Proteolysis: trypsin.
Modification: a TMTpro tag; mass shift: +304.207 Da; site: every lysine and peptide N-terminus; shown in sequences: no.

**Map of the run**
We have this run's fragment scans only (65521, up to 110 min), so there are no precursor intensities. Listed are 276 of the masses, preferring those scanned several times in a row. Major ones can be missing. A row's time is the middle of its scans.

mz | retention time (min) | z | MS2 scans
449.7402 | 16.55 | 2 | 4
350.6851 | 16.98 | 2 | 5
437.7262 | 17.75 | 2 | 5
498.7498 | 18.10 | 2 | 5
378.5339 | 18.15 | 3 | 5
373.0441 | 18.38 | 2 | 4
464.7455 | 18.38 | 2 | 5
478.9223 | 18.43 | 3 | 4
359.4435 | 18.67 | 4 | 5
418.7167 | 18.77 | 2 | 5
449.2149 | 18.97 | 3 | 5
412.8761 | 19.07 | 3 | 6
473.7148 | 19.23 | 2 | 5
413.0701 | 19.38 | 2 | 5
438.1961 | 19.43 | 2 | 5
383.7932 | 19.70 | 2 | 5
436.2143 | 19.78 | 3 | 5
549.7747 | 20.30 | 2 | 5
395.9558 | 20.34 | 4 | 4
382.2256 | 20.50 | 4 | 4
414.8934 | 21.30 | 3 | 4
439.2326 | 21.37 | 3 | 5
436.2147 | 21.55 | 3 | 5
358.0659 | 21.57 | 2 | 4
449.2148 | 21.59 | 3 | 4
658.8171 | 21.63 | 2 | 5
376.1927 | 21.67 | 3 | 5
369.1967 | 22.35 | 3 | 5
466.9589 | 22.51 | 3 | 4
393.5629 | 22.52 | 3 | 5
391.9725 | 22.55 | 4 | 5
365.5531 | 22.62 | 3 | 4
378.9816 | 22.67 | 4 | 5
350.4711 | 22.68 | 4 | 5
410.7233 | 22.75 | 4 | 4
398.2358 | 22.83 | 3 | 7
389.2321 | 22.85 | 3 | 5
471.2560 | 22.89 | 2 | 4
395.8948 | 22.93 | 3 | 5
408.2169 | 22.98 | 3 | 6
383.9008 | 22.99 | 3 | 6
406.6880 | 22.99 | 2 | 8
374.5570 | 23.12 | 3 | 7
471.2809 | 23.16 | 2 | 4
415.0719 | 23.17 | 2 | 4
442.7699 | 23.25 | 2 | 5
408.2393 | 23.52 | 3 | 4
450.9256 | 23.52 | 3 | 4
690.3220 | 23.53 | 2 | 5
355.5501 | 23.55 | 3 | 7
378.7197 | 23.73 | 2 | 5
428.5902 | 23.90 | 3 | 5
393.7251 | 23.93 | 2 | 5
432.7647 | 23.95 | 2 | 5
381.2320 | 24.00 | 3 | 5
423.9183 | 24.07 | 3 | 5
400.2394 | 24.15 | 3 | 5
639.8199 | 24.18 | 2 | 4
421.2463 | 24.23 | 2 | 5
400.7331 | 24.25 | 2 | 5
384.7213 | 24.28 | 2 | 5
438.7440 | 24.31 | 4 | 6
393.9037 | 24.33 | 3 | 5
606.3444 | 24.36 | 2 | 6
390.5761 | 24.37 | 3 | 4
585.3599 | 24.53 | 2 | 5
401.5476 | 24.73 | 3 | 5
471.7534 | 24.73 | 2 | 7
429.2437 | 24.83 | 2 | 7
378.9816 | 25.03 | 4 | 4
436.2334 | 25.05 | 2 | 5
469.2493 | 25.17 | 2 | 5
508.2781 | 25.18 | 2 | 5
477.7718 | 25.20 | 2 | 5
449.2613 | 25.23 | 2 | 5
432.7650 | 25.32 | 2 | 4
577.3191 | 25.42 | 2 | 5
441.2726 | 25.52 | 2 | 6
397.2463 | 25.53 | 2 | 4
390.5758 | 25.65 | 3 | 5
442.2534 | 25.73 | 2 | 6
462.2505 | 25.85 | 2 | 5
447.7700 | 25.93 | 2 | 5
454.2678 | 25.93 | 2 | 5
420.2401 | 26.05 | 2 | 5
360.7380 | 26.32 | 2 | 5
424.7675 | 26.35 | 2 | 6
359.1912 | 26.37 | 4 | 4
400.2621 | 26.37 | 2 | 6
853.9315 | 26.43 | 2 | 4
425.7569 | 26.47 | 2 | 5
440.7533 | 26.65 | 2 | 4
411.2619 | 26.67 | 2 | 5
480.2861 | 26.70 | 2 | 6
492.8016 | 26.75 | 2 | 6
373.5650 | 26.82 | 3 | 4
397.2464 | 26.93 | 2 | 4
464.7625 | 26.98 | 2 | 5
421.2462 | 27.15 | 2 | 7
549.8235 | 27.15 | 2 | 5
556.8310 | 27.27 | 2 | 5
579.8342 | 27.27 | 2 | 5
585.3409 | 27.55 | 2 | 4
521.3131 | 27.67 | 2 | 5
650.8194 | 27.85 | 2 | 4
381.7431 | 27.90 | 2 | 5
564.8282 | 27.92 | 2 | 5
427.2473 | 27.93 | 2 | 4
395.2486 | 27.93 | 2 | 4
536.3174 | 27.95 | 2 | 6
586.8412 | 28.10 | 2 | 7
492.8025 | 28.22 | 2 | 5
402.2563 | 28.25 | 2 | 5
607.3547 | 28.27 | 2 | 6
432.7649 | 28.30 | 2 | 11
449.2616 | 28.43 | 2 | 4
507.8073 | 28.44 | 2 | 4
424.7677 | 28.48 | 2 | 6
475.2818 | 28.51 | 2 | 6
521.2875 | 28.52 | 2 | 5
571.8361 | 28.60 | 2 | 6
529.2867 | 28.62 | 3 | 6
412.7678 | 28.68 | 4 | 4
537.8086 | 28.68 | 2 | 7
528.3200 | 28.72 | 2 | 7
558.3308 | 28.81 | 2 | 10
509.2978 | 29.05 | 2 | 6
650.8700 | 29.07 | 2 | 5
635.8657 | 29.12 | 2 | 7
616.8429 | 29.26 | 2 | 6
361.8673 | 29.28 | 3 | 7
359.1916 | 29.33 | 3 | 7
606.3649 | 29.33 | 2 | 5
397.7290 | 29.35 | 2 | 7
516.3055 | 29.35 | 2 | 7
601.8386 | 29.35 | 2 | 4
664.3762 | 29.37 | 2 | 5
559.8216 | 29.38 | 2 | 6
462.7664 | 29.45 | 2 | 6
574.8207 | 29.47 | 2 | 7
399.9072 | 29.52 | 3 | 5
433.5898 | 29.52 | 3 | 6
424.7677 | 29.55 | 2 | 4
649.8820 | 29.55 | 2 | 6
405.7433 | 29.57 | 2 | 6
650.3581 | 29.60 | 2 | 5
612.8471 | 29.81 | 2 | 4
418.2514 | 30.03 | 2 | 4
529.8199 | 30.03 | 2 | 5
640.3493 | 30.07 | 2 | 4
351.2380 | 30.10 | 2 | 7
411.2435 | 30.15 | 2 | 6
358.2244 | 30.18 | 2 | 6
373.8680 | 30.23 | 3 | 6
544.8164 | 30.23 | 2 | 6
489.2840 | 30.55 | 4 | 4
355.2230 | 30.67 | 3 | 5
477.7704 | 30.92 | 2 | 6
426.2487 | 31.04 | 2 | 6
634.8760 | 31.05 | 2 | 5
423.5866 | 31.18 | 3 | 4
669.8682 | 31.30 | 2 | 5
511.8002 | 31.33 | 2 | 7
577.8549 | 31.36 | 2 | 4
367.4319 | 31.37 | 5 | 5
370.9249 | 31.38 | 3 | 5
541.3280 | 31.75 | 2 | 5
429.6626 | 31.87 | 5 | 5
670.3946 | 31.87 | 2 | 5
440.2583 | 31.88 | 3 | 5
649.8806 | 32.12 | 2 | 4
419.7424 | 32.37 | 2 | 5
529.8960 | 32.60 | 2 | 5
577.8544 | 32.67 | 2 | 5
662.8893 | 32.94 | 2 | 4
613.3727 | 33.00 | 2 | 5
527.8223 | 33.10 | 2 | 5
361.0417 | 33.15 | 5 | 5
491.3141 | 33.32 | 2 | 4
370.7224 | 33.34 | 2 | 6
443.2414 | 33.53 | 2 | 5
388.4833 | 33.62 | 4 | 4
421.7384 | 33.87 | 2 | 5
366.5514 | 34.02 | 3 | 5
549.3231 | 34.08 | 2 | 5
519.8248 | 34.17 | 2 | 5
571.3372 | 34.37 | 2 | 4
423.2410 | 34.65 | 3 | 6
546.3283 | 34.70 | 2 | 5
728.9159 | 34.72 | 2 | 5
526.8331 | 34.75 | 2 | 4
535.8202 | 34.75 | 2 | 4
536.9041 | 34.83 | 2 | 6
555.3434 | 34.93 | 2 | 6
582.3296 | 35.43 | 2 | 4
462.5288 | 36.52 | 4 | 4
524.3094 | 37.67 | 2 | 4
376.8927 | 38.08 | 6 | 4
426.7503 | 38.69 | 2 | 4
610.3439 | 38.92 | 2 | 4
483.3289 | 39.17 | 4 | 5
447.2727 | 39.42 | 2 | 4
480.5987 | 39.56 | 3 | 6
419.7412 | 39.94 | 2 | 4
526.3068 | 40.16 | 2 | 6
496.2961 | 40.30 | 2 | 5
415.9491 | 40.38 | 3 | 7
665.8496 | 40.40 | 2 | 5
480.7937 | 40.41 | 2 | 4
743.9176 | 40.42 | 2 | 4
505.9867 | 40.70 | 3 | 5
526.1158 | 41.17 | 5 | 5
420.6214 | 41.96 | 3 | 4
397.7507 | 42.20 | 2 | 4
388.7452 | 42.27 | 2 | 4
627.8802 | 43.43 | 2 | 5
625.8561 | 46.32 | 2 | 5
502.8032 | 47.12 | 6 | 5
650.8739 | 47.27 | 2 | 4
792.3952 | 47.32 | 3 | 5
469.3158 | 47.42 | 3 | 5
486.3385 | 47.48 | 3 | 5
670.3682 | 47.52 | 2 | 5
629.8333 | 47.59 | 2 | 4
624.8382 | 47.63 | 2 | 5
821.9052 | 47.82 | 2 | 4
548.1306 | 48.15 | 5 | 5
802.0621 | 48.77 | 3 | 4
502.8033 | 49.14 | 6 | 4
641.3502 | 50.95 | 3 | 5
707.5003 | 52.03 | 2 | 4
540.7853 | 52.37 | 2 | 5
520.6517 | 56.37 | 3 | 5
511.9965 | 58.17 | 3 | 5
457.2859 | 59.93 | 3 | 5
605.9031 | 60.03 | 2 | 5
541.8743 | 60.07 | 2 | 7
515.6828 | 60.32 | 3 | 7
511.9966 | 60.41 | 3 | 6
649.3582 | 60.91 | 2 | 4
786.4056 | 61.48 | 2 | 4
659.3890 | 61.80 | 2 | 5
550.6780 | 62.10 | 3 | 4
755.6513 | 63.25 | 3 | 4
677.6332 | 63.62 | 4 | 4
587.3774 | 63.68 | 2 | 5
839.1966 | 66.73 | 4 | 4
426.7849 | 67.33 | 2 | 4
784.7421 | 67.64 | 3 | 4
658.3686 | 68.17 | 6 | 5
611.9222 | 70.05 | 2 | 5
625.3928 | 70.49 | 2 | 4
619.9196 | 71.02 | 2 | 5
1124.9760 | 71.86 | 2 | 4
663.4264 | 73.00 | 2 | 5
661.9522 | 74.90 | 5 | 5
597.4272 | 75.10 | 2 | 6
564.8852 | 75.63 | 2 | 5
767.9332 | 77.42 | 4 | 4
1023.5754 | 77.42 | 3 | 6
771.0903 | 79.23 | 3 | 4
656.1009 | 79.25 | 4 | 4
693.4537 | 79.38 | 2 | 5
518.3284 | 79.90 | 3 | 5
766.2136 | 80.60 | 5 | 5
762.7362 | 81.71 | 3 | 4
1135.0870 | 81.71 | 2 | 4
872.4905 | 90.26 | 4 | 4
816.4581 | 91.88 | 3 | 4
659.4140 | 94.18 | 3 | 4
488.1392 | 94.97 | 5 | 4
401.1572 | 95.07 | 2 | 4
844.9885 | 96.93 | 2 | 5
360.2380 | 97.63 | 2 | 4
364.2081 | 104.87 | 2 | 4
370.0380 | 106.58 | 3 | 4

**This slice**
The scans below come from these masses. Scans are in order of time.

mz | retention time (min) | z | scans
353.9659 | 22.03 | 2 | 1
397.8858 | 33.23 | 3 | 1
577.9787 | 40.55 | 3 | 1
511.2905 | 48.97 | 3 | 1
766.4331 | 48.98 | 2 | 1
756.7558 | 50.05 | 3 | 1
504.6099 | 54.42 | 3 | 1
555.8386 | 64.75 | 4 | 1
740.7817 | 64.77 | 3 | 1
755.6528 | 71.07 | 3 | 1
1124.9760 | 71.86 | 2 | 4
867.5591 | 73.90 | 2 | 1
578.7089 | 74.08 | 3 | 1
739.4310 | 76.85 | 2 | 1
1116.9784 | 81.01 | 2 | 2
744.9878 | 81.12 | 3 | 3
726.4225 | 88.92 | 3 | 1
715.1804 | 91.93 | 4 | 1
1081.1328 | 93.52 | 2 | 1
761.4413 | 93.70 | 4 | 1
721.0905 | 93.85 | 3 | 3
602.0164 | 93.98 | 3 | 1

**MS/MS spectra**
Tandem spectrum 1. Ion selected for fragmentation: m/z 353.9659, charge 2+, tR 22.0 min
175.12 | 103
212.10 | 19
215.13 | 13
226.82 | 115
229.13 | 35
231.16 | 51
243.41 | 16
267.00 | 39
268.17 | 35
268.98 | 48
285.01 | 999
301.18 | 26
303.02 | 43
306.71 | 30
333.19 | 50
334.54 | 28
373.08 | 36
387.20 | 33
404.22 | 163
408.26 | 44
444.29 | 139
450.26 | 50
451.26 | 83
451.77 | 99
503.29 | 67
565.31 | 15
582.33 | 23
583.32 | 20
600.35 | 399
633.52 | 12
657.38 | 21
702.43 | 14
Assigned peaks: no assignments
Top candidate: no peptide assigned

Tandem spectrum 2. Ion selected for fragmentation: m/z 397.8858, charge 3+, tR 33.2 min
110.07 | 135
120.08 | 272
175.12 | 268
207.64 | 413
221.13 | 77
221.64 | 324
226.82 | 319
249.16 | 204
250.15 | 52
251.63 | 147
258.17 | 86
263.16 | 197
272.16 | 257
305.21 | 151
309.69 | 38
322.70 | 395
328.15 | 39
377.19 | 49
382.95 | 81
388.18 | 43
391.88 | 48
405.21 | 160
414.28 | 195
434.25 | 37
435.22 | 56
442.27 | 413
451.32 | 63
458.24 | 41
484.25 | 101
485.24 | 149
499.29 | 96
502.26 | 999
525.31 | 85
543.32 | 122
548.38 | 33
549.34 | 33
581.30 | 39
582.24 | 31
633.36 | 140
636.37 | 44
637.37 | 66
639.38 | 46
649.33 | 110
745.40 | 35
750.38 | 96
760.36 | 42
Assigned peaks:
mz,ion
175.12,y1
405.21,y3
502.26,y4
251.63,y4 2+
649.33,y5
750.38,y6
442.27,b1
221.64,b1 2+
543.32,b2
272.16,b2 2+
388.18,y3-NH3
484.25,y4-H2O
485.24,y4-NH3
525.31,b2-H2O
263.16,b2-H2O 2+
414.28,a1
391.88,p-H2O 3+
328.15,int PTE
110.07,H immonium
120.08,F immonium
305.21,cleaved tag
Top candidate: HTFPTER
Assignment confidence: 0.98
Other contenders: none in contention

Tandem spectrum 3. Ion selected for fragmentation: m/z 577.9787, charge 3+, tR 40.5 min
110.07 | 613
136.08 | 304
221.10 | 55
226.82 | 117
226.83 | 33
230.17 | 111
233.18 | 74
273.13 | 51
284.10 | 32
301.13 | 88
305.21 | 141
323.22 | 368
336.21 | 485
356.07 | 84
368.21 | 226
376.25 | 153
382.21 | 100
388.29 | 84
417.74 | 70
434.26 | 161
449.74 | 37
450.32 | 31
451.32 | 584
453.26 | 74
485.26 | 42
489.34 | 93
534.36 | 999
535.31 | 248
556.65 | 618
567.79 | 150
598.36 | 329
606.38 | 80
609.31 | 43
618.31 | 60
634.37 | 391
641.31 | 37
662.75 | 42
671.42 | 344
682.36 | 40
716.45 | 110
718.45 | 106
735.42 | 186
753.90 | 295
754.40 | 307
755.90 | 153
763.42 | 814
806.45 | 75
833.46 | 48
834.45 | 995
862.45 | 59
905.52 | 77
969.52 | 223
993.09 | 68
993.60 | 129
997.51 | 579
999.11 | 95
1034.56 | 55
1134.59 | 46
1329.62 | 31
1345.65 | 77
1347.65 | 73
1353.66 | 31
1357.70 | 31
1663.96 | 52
Assigned peaks:
mz,ion
451.32,y1
598.36,y2
735.42,y3
368.21,y3 2+
449.74,y4 2+
969.52,y5
485.26,y5 2+
434.26,b1
535.31,b2
634.37,b3
763.42,b4
834.45,b5
997.51,b6
1134.59,b7
567.79,b7 2+
641.31,b8 2+
534.36,y2-CH4SO
671.42,y3-CH4SO
336.21,y3-CH4SO 2+
417.74,y4-CH4SO 2+
905.52,y5-CH4SO
453.26,y5-CH4SO 2+
1034.56,y6-CH4SO
606.38,a3
556.65,p-CH4SO 3+
273.13,int YH-CO
301.13,int YH
110.07,H immonium
136.08,Y immonium
305.21,cleaved tag
Top candidate: ETVEAYHM(ox)K
Assignment confidence: 0.99
Other contenders: none in contention

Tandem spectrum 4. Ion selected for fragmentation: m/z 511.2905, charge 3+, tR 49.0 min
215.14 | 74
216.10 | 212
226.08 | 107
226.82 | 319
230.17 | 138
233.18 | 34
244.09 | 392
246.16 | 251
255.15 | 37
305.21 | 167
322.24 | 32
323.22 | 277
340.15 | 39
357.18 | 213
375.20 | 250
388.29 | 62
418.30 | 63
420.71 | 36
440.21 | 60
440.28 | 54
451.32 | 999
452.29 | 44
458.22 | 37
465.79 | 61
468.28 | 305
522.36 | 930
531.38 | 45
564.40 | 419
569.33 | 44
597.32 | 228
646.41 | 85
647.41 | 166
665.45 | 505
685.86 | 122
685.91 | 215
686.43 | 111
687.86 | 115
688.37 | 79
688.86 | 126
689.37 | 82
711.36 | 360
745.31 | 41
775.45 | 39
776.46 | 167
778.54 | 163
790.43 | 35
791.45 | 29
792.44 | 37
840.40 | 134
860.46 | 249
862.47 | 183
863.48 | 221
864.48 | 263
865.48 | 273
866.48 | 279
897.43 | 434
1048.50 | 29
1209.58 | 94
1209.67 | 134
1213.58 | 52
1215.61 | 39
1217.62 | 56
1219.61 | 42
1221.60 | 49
Assigned peaks:
mz,ion
451.32,y1
522.36,y2
468.28,b1
597.32,b2
711.36,b3
840.40,b4
897.43,b5
440.28,a1
569.33,a2
305.21,cleaved tag
Top candidate: YENEGIAK
Assignment confidence: 0.99
Other contenders: none in contention

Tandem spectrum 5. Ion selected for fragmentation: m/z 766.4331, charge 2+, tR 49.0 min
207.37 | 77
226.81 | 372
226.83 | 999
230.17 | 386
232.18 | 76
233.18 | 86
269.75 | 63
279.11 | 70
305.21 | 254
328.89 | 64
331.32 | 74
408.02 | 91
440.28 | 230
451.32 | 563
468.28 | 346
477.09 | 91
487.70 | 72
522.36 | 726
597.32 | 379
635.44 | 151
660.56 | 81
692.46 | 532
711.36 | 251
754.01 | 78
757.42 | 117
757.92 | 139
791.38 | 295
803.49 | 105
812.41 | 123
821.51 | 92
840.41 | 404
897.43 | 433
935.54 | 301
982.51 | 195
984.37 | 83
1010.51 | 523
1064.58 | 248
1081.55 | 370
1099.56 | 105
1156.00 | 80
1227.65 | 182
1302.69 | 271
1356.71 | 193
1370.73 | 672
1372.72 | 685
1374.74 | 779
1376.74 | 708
Same neutral mass as scan 4, in a different charge state and at about the same time. The peaks in common include scan 4's b1, b2, b3, b4, b5, y1 and y2.
Assigned peaks:
mz,ion
451.32,y1
522.36,y2
635.44,y3
692.46,y4
821.51,y5
935.54,y6
1064.58,y7
468.28,b1
597.32,b2
711.36,b3
840.41,b4
897.43,b5
1010.51,b6
1081.55,b7
803.49,y5-H2O
440.28,a1
812.41,a4
982.51,a6
757.42,p-H2O 2+
757.92,p-NH3 2+
305.21,cleaved tag
Top candidate: YENEGIAK
Assignment confidence: 0.99
Other contenders: none in contention

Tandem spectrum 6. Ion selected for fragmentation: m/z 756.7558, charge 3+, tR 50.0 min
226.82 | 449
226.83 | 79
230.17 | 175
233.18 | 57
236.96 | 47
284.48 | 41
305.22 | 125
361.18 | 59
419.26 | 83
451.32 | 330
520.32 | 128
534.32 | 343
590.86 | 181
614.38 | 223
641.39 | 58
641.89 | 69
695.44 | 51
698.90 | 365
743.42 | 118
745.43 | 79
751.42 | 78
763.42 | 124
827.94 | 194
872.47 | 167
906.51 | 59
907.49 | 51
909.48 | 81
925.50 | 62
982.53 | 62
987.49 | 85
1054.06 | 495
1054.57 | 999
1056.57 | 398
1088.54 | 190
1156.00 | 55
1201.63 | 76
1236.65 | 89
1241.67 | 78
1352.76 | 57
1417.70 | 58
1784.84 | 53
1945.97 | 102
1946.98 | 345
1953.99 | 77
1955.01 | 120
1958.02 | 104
Assigned peaks:
mz,ion
451.32,y1
614.38,y2
743.42,y3
872.47,y4
987.49,y5
1088.54,y6
1201.63,y7
1417.70,y9
925.50,y10 2+
419.26,b1
534.32,b4 2+
590.86,b5 2+
641.39,b6 2+
698.90,b7 2+
763.42,b8 2+
827.94,b9 2+
909.48,b10 2+
305.22,cleaved tag
641.89,b6 2+ 13C
Top candidate: NKSEITDEEYK
Assignment confidence: 0.99
Other contenders: none in contention

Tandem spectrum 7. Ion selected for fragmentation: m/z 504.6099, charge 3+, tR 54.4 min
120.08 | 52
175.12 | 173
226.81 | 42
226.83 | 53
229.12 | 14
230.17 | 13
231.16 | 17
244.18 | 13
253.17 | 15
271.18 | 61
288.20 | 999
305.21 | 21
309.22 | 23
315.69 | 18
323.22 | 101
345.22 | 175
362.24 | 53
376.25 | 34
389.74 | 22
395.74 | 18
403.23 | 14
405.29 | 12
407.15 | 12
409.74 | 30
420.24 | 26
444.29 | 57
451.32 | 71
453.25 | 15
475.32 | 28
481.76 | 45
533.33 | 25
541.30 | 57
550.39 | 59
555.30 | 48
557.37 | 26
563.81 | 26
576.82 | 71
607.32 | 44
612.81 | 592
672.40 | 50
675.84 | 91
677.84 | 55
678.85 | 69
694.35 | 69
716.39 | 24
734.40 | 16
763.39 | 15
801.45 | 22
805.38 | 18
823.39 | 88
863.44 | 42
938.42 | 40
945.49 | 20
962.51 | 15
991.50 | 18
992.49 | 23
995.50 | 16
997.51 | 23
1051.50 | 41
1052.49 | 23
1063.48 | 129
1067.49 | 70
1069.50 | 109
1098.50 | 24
Assigned peaks:
mz,ion
175.12,y1
288.20,y2
403.23,y3
607.32,y5
694.35,y6
823.39,y7
938.42,y8
1051.50,y9
231.16,b1 2+
345.22,b3 2+
409.74,b4 2+
453.25,b5 2+
962.51,b6
481.76,b6 2+
555.30,b7 2+
612.81,b8 2+
271.18,y2-NH3
805.38,y7-H2O
557.37,b2-NH3
672.40,b3-NH3
801.45,b4-NH3
945.49,b6-NH3
229.12,int ID
407.15,int SGFD
120.08,F immonium
305.21,cleaved tag
Top candidate: RIDESGFDIR
Assignment confidence: 0.99
Other contenders: none in contention

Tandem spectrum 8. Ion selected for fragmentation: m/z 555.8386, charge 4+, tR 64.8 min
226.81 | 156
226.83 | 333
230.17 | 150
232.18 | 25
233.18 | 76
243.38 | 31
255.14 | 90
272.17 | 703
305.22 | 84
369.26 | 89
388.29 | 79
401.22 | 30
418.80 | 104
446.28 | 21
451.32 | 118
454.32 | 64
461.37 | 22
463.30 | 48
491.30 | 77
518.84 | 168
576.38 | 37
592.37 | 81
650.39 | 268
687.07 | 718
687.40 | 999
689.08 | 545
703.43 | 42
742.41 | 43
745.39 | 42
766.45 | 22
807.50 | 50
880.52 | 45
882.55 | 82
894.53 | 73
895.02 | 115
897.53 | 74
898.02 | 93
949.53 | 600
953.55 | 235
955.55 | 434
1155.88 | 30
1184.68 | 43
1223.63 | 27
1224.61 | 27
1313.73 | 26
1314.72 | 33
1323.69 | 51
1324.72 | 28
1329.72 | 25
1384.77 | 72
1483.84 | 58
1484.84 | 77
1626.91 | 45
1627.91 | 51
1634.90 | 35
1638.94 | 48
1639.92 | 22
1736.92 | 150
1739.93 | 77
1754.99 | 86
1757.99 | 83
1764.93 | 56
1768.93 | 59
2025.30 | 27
Assigned peaks:
mz,ion
272.17,y2
401.22,y3
1184.68,y7
1313.73,y8
1384.77,y9
1483.84,y10
742.41,y10 2+
369.26,b1 2+
418.80,b2 2+
454.32,b3 2+
518.84,b4 2+
592.37,b5 2+
650.39,b9 3+
255.14,y2-NH3
766.45,int FGKE
305.22,cleaved tag
1484.84,y10 13C
Top candidate: KVAEFFGKEPR
Assignment confidence: 0.99
Other contenders: none in contention

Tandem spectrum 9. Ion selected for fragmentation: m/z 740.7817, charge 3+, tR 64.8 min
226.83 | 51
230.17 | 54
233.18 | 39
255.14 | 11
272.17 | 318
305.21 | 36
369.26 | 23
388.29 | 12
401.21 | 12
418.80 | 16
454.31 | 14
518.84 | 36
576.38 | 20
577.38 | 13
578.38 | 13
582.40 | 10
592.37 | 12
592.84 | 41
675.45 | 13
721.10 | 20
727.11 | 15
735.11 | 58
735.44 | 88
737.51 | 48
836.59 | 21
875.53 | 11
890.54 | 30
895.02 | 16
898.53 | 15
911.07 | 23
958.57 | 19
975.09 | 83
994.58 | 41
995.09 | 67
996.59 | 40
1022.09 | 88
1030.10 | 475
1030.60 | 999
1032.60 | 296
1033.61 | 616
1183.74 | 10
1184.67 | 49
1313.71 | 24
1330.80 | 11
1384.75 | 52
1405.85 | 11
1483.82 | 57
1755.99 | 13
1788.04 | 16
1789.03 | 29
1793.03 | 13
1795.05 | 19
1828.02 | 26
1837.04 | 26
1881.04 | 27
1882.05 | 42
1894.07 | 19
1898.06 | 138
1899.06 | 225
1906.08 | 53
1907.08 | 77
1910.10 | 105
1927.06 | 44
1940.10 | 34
The same neutral mass as scan 8, at another charge and at about the same time. Shared peaks include scan 8's b4 2+, b5 2+, y2, y3, y7, y8, y9 and y10.
Assigned peaks:
mz,ion
272.17,y2
401.21,y3
890.54,y5
1184.67,y7
592.84,y7 2+
1313.71,y8
1384.75,y9
1483.82,y10
737.51,b1
369.26,b1 2+
836.59,b2
418.80,b2 2+
454.31,b3 2+
518.84,b4 2+
1183.74,b5
592.37,b5 2+
1330.80,b6
975.09,b9 2+
255.14,y2-NH3
735.11,p-NH3 3+
305.21,cleaved tag
735.44,p-NH3 3+ 13C
Top candidate: KVAEFFGKEPR
Assignment confidence: 0.99
Other contenders: none in contention

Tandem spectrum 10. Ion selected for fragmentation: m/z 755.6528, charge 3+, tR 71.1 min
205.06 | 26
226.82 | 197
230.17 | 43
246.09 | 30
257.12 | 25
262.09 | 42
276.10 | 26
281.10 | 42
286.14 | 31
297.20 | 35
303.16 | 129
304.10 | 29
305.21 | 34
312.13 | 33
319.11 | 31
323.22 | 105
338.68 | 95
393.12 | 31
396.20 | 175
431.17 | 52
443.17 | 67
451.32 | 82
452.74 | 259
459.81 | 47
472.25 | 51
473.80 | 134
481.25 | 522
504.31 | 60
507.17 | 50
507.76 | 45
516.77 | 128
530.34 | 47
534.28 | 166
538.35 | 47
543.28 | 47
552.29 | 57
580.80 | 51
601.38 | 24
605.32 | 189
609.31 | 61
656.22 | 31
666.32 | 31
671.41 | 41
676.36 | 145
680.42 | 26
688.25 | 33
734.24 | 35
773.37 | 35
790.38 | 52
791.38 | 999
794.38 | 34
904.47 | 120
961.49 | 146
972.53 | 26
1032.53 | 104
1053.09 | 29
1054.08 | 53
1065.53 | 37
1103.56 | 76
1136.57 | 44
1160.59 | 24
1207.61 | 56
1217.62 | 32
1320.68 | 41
Assigned peaks:
mz,ion
281.10,y2
656.22,y7
534.28,b2
605.32,b3
676.36,b4
791.38,b5
904.47,b6
961.49,b7
1032.53,b8
1103.56,b9
1160.59,b10
1217.62,b11
773.37,b5-H2O
246.09,int GGM
257.12,int GAAG
262.09,int GGM(ox)
286.14,int DLG
319.11,int GGM(ox)G
393.12,int M(ox)GGM
305.21,cleaved tag
Top candidate: NDAADLGAAGGM(ox)GGMGGM(ox)GGMM
Assignment confidence: 0.35
Other contenders: NDAADLGAAGGMGGM(ox)GGM(ox)GGMM, probability 0.25; NDAADLGAAGGM(ox)GGMGGMGGM(ox)M, probability 0.10; NDAADLGAAGGMGGM(ox)GGMGGM(ox)M, probability 0.10; something else, probability 0.20
The doubt is over which residue is modified.

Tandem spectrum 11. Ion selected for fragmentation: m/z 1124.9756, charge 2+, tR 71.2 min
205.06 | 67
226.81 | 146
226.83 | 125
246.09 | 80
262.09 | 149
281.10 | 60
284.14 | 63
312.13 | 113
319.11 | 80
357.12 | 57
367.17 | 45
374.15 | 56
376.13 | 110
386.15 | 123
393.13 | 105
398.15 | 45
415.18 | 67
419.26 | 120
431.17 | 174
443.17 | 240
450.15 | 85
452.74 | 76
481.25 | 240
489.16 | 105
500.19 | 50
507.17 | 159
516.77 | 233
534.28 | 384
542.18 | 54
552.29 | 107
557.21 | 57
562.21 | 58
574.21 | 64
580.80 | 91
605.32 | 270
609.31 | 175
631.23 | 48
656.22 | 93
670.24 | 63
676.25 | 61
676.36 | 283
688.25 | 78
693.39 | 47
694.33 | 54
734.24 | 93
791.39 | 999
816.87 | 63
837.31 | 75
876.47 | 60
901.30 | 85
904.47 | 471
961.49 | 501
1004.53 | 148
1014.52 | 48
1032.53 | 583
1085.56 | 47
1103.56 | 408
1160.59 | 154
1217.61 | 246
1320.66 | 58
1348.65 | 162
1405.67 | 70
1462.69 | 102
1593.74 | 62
Assigned peaks:
mz,ion
281.10,y2
542.18,y5
656.22,y7
901.30,y10
419.26,b1
534.28,b2
605.32,b3
676.36,b4
791.39,b5
904.47,b6
961.49,b7
1032.53,b8
1103.56,b9
1160.59,b10
1217.61,b11
1348.65,b12
1405.67,b13
1462.69,b14
1593.74,b15
837.31,y10-CH4SO
1014.52,b8-H2O
1085.56,b9-H2O
876.47,a6
1004.53,a8
1320.66,a12
205.06,int GM(ox)
246.09,int GGM
262.09,int GGM(ox)
319.11,int GGM(ox)G
393.13,int MGGM(ox)
Top candidate: NDAADLGAAGGMGGMGGM(ox)GGMM
Assignment confidence: 0.65
Other contenders: NDAADLGAAGGMGGMGGMGGM(ox)M, probability 0.35
The doubt is over which residue is modified.

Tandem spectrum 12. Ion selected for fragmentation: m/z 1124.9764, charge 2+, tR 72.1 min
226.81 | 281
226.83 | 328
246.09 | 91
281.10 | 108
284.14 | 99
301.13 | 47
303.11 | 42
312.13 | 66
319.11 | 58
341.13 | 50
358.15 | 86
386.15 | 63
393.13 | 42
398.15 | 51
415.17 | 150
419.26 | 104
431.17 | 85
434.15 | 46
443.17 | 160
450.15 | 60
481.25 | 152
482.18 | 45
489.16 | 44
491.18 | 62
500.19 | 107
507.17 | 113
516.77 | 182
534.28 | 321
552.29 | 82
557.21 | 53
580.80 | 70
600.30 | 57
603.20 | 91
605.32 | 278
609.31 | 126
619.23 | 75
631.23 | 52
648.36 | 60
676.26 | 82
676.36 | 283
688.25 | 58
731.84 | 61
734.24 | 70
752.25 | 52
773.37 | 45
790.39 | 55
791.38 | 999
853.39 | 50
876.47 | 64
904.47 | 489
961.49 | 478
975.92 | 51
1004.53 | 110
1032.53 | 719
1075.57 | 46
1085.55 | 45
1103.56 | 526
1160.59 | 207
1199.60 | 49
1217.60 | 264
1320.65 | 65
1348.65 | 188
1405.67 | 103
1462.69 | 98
Assigned peaks:
mz,ion
281.10,y2
419.26,b1
534.28,b2
605.32,b3
676.36,b4
791.38,b5
904.47,b6
961.49,b7
1032.53,b8
1103.56,b9
1160.59,b10
1217.60,b11
1348.65,b12
1405.67,b13
1462.69,b14
773.37,b5-H2O
1085.55,b9-H2O
1199.60,b11-H2O
648.36,a4
876.47,a6
1004.53,a8
1075.57,a9
1320.65,a12
246.09,int GGM
303.11,int GGMG
319.11,int GGM(ox)G
393.13,int MGGM(ox)
Top candidate: NDAADLGAAGGMGGMGGM(ox)GGMM
Assignment confidence: 0.40
Other contenders: NDAADLGAAGGMGGM(ox)GGMGGMM, probability 0.35; NDAADLGAAGGMGGMGGMGGM(ox)M, probability 0.20
The doubt is over which residue is modified.

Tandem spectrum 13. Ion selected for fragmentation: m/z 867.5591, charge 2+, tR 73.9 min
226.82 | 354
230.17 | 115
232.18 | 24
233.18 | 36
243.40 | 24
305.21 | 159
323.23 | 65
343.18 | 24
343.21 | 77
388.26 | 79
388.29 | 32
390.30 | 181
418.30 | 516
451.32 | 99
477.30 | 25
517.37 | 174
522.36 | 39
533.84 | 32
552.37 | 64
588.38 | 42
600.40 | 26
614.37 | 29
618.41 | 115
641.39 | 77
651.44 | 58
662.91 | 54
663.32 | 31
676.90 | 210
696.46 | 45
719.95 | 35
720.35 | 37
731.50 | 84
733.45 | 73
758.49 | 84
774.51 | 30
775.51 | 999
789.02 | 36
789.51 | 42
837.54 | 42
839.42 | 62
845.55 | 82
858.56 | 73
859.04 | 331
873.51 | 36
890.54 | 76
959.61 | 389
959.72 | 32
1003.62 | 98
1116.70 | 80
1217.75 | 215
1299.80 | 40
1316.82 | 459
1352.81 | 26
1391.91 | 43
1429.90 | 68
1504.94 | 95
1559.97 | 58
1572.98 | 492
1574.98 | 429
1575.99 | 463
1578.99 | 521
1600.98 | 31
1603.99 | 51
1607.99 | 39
Assigned peaks:
mz,ion
343.21,y3
775.51,y4
890.54,y5
1003.62,y6
1116.70,y7
1217.75,y8
1316.82,y9
418.30,b1
517.37,b2
618.41,b3
731.50,b4
959.61,b6
1391.91,b7
696.46,b7 2+
758.49,y4-NH3
873.51,y5-NH3
1299.80,y9-NH3
600.40,b3-H2O
390.30,a1
858.56,p-H2O 2+
859.04,p-NH3 2+
774.51,int LLDK
305.21,cleaved tag
Top candidate: IVTLLDKPAR
Assignment confidence: 0.99
Other contenders: none in contention

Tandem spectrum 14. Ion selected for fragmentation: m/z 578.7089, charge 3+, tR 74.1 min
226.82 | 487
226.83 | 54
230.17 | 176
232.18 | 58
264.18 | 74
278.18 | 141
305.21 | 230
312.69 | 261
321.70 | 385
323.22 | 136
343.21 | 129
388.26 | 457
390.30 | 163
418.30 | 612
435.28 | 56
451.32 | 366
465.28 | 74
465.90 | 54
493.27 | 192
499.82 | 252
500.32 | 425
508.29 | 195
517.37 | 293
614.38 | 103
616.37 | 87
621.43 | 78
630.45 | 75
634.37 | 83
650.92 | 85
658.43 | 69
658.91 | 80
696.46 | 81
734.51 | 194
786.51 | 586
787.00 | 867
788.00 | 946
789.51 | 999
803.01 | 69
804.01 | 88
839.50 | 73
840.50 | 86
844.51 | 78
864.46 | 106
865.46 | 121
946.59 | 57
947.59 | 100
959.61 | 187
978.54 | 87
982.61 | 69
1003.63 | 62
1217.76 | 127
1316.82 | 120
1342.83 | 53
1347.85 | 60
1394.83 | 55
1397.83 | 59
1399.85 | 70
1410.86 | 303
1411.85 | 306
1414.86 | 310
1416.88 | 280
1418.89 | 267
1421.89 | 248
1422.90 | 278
Same neutral mass as scan 13, at another charge and at about the same time. Shared peaks include that scan's b1, b2, b6, b7 2+, y3, y6, y8 and y9.
Assigned peaks:
mz,ion
343.21,y3
388.26,y4 2+
1003.63,y6
1217.76,y8
1316.82,y9
658.91,y9 2+
418.30,b1
517.37,b2
959.61,b6
696.46,b7 2+
390.30,a1
305.21,cleaved tag
Top candidate: IVTLLDKPAR
Assignment confidence: 0.95
Other contenders: none in contention

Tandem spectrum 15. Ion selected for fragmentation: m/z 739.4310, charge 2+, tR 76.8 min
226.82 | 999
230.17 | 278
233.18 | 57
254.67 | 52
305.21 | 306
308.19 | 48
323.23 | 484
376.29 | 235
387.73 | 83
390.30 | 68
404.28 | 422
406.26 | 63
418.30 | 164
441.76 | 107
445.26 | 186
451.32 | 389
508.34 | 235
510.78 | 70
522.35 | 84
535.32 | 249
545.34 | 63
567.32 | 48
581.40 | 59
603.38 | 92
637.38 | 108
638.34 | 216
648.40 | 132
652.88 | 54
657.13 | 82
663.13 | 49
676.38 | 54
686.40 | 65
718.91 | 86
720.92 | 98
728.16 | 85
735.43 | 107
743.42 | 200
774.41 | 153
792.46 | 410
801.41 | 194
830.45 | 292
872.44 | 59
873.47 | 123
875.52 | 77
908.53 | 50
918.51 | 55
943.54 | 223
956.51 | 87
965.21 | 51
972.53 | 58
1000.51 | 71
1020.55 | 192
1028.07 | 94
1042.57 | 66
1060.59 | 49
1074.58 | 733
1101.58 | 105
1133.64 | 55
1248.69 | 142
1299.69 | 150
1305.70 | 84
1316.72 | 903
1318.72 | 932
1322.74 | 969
Assigned peaks:
mz,ion
686.40,y6
743.42,y7
830.45,y8
943.54,y9
1074.58,y10
404.28,b1
535.32,b2
648.40,b3
735.43,b4
792.46,b5
1020.55,b7
1133.64,b8
376.29,a1
305.21,cleaved tag
Top candidate: VMLSGPMIVAR
Assignment confidence: 0.99
Other contenders: none in contention

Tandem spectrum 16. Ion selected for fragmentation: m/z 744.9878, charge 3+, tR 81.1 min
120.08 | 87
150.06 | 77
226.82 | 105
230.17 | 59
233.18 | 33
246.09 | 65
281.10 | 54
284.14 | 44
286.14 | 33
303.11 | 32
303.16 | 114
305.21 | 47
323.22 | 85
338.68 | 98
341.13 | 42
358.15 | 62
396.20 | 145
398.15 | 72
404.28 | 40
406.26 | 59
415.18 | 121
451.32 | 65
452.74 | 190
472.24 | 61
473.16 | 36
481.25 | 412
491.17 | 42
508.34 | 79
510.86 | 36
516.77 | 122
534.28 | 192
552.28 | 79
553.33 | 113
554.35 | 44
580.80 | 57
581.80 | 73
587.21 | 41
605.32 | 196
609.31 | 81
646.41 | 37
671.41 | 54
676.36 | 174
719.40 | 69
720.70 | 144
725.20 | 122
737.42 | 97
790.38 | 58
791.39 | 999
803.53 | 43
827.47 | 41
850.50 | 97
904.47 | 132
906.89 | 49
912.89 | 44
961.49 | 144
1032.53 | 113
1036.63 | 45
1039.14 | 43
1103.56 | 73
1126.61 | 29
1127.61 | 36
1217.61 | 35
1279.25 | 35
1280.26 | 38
Assigned peaks:
mz,ion
150.06,y1
281.10,y2
534.28,b2
605.32,b3
676.36,b4
791.39,b5
904.47,b6
961.49,b7
1032.53,b8
1103.56,b9
1217.61,b11
246.09,int GGM
286.14,int DLG
303.11,int GGMG
305.21,cleaved tag
Top candidate: NDAADLGAAGGMGGMGGMGGMM
Assignment confidence: 0.99
Other contenders: none in contention

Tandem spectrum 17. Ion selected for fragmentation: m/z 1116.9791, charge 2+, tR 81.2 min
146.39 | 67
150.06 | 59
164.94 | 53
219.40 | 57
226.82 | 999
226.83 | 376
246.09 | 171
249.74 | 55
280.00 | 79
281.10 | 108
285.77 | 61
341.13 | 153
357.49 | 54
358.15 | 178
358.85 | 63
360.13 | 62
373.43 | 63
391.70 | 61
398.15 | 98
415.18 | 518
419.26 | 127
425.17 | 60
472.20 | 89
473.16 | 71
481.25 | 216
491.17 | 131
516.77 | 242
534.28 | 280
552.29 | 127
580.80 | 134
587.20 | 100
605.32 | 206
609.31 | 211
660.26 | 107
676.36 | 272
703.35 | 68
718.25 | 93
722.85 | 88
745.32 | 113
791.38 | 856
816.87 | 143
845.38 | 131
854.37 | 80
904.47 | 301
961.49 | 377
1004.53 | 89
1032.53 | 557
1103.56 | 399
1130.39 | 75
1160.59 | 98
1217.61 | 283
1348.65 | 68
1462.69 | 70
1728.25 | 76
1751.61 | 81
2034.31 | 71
The same neutral mass as scan 16, in a different charge state and at about the same time. Shared peaks include scan 16's b5, b6, b7, b8, b9, b11, y1 and y2.
Assigned peaks:
mz,ion
150.06,y1
281.10,y2
1130.39,y13
419.26,b1
534.28,b2
605.32,b3
676.36,b4
791.38,b5
904.47,b6
961.49,b7
1032.53,b8
1103.56,b9
1160.59,b10
1217.61,b11
1348.65,b12
1462.69,b14
1004.53,a8
246.09,int GGM
Top candidate: NDAADLGAAGGMGGMGGMGGMM
Assignment confidence: 0.99
Other contenders: none in contention

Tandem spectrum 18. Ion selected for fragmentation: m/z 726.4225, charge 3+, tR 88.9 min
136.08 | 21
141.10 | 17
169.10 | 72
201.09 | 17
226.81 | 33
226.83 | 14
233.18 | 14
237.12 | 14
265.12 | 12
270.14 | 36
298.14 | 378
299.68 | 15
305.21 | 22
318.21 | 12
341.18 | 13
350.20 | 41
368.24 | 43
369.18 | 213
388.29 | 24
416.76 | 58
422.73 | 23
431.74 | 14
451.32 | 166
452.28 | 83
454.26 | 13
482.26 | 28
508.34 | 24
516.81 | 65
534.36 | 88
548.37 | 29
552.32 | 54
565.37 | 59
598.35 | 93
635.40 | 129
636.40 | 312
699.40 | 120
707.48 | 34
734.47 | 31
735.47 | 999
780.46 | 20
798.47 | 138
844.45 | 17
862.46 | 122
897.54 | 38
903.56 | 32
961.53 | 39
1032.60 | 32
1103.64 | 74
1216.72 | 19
Assigned peaks:
mz,ion
451.32,y1
598.35,y2
299.68,y2 2+
699.40,y3
350.20,y3 2+
862.46,y4
431.74,y4 2+
961.53,y5
452.28,b1
565.37,b2
636.40,b3
735.47,b4
903.56,b6
1032.60,b7
1103.64,b8
1216.72,b9
534.36,y2-CH4SO
635.40,y3-CH4SO
318.21,y3-CH4SO 2+
798.47,y4-CH4SO
844.45,y4-H2O
422.73,y4-H2O 2+
897.54,y5-CH4SO
707.48,a4
141.10,int PA-CO
169.10,int PA
201.09,int AE
237.12,int YT-CO
265.12,int YT
298.14,int PAE
369.18,int PAEA
482.26,int PAEAL
136.08,Y immonium
305.21,cleaved tag
Top candidate: FLAVPAEALVYTM(ox)K
Assignment confidence: 0.99
Other contenders: none in contention

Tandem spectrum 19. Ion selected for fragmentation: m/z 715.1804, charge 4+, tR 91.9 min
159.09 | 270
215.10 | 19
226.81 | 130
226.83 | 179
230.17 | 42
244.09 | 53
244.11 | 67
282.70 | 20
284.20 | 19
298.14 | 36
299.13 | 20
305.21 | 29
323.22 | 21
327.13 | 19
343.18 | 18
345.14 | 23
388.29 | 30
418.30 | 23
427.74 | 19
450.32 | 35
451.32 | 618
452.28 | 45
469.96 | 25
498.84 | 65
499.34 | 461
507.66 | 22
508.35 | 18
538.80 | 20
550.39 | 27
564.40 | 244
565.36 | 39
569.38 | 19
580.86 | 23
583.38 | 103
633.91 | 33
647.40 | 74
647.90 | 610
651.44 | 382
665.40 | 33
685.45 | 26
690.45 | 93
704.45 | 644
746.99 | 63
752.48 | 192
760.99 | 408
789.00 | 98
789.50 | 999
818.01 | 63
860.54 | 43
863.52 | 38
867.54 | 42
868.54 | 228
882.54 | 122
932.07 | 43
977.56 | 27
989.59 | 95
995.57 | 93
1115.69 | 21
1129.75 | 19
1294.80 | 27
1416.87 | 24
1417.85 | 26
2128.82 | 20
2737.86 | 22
Assigned peaks:
mz,ion
451.32,y1
564.40,y2
282.70,y2 2+
651.44,y3
752.48,y4
995.57,y6
452.28,b1
565.36,b2
499.34,b3 2+
583.38,b5 2+
1294.80,b6
647.90,b6 2+
704.45,b7 2+
760.99,b8 2+
789.50,b9 2+
882.54,b10 2+
932.07,b11 2+
989.59,b12 2+
863.52,y5-NH3
977.56,y6-H2O
215.10,int VD
244.09,int DQ
244.11,int GW
284.20,int LLG
298.14,int PAE
327.13,int DQT-H2O
345.14,int DQT
159.09,W immonium
305.21,cleaved tag
Top candidate: FIKPAELLGWVDQTSLK
Assignment confidence: 0.99
Other contenders: none in contention

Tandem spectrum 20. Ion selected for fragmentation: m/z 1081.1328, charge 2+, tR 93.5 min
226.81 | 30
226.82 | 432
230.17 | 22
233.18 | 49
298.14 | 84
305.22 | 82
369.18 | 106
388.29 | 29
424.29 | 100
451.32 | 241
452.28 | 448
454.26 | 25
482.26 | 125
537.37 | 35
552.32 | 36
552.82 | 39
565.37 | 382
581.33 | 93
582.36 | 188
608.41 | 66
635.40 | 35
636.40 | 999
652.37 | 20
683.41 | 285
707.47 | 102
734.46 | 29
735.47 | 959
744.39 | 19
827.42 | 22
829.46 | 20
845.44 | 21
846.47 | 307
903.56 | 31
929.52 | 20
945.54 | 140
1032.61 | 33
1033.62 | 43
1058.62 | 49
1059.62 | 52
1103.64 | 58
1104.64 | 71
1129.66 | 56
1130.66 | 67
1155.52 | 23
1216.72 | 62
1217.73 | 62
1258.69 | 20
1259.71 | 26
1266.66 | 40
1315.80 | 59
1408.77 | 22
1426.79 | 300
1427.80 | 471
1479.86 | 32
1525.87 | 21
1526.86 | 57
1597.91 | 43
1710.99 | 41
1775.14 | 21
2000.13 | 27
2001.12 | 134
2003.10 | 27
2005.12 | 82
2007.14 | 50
Against scan 18, the neutral mass is about 15.99 Da lighter. Shared peaks include that scan's b2, b3, b4, b6, b7, b8, b9 and y1. Shifted by that mass: that scan's y2 to 582.36, y3 to 683.41, y4 to 846.47, y5 to 945.54.
Assigned peaks:
mz,ion
451.32,y1
582.36,y2
683.41,y3
846.47,y4
945.54,y5
1058.62,y6
1129.66,y7
1258.69,y8
1426.79,y10
1525.87,y11
452.28,b1
565.37,b2
636.40,b3
735.47,b4
903.56,b6
1032.61,b7
1103.64,b8
1216.72,b9
1315.80,b10
1408.77,y10-H2O
424.29,a1
537.37,a2
608.41,a3
707.47,a4
298.14,int PAE
369.18,int PAEA
482.26,int PAEAL
581.33,int PAEALV
305.22,cleaved tag
1059.62,y6 13C
1104.64,b8 13C
1130.66,y7 13C
1217.73,b9 13C
1427.80,y10 13C
Top candidate: FLAVPAEALVYTMK
Assignment confidence: 0.99
Other contenders: none in contention

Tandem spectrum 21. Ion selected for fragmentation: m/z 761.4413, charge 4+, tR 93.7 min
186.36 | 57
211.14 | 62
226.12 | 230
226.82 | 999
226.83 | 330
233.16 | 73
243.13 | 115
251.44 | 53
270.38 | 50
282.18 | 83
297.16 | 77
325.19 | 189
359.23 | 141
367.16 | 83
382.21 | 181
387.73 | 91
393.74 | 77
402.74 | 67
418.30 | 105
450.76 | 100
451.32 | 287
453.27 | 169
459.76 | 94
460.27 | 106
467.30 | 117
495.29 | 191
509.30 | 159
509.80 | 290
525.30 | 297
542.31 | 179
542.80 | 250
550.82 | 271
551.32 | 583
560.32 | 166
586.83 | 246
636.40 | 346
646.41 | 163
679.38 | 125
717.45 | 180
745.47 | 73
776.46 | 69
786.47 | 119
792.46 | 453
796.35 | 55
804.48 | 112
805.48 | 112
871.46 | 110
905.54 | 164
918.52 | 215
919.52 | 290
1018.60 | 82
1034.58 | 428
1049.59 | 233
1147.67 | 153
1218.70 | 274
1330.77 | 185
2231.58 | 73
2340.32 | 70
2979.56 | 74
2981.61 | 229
Assigned peaks:
mz,ion
451.32,y1
636.40,y3
1049.59,y7
525.30,y7 2+
1330.77,y10
679.38,b3
792.46,b4
905.54,b5
1034.58,b6
1147.67,b7
1218.70,b8
560.32,b2-H2O
282.18,int LAP
297.16,int APQ
325.19,int PQV
382.21,int PQVG
495.29,int PQVGI
Top candidate: WSTILELAPQVGIPLAPTSQGQK
Assignment confidence: 0.90
Other contenders: none in contention

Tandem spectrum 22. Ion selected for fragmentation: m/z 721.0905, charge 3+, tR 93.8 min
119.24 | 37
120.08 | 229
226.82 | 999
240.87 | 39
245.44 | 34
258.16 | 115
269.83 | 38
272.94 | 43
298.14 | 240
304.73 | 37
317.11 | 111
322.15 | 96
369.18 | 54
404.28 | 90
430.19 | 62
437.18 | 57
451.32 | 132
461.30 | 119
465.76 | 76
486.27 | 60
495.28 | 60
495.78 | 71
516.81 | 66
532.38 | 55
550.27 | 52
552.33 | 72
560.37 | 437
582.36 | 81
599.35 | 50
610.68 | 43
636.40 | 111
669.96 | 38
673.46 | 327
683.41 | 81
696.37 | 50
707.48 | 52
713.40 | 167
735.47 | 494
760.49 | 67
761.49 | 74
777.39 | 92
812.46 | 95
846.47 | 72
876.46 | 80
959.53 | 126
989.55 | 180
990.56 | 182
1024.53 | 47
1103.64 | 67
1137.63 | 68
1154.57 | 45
Same neutral mass as scan 20, in a different charge state and at about the same time. Recurring here: that scan's b3, b4, b8, y1, y2, y3 and y4.
Assigned peaks:
mz,ion
451.32,y1
582.36,y2
683.41,y3
846.47,y4
636.40,b3
735.47,b4
1103.64,b8
707.48,a4
298.14,int PAE
369.18,int PAEA
120.08,F immonium
Top candidate: FLAVPAEALVYTMK
Assignment confidence: 0.99
Other contenders: none in contention
Apparently also in the isolation window: VGVLSNDFFVNLLDM(ox)R, 3+, precursor 720.39. Ions: y2 322.15, y3 437.18, b2 461.30, y4 550.27, b3 560.37, b4 673.46, b5 760.49, y6 777.39, y7 876.46, b7 989.55

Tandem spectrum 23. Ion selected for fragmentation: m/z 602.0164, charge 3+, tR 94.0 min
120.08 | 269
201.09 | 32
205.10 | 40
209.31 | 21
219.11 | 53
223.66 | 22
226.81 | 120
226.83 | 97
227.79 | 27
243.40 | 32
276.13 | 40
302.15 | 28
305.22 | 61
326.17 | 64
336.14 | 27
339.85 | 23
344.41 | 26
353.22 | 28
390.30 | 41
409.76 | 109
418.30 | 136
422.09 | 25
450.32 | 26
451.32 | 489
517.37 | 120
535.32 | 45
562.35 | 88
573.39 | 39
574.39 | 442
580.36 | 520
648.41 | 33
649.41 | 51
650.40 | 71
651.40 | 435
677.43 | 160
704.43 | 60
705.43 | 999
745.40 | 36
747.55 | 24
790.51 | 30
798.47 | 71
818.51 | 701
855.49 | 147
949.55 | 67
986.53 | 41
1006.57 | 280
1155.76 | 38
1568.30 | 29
Assigned peaks:
mz,ion
451.32,y1
580.36,y2
651.40,y3
798.47,y4
855.49,y5
986.53,y6
418.30,b1
517.37,b2
574.39,b3
705.43,b4
818.51,b5
949.55,b6
1006.57,b7
562.35,y2-H2O
390.30,a1
677.43,a4
201.09,int AE
205.10,int GF
219.11,int FA
276.13,int GFA
302.15,int GML
336.14,int MGF
120.08,F immonium
305.22,cleaved tag
Top candidate: LVGMLMGFAEK
Assignment confidence: 0.99
Other contenders: none in contention

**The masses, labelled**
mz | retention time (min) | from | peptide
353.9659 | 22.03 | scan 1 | unassigned
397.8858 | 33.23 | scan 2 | HTFPTER
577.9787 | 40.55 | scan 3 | ETVEAYHM(ox)K
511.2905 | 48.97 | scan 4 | YENEGIAK
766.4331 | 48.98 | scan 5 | YENEGIAK
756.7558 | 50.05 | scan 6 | NKSEITDEEYK
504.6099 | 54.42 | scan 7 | RIDESGFDIR
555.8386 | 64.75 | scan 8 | KVAEFFGKEPR
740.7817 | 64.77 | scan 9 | KVAEFFGKEPR
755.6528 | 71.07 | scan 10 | NDAADLGAAGGM(ox)GGMGGM(ox)GGMM (site uncertain)
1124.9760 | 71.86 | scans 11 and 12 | NDAADLGAAGGMGGMGGM(ox)GGMM (site uncertain)
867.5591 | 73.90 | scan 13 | IVTLLDKPAR
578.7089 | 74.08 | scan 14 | IVTLLDKPAR
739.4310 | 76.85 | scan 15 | VMLSGPMIVAR
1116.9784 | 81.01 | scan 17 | NDAADLGAAGGMGGMGGMGGMM
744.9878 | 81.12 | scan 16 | NDAADLGAAGGMGGMGGMGGMM
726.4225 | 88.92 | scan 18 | FLAVPAEALVYTM(ox)K
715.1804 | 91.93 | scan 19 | FIKPAELLGWVDQTSLK
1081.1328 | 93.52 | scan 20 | FLAVPAEALVYTMK
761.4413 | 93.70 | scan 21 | WSTILELAPQVGIPLAPTSQGQK
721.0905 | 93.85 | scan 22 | FLAVPAEALVYTMK
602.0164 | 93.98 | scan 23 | LVGMLMGFAEK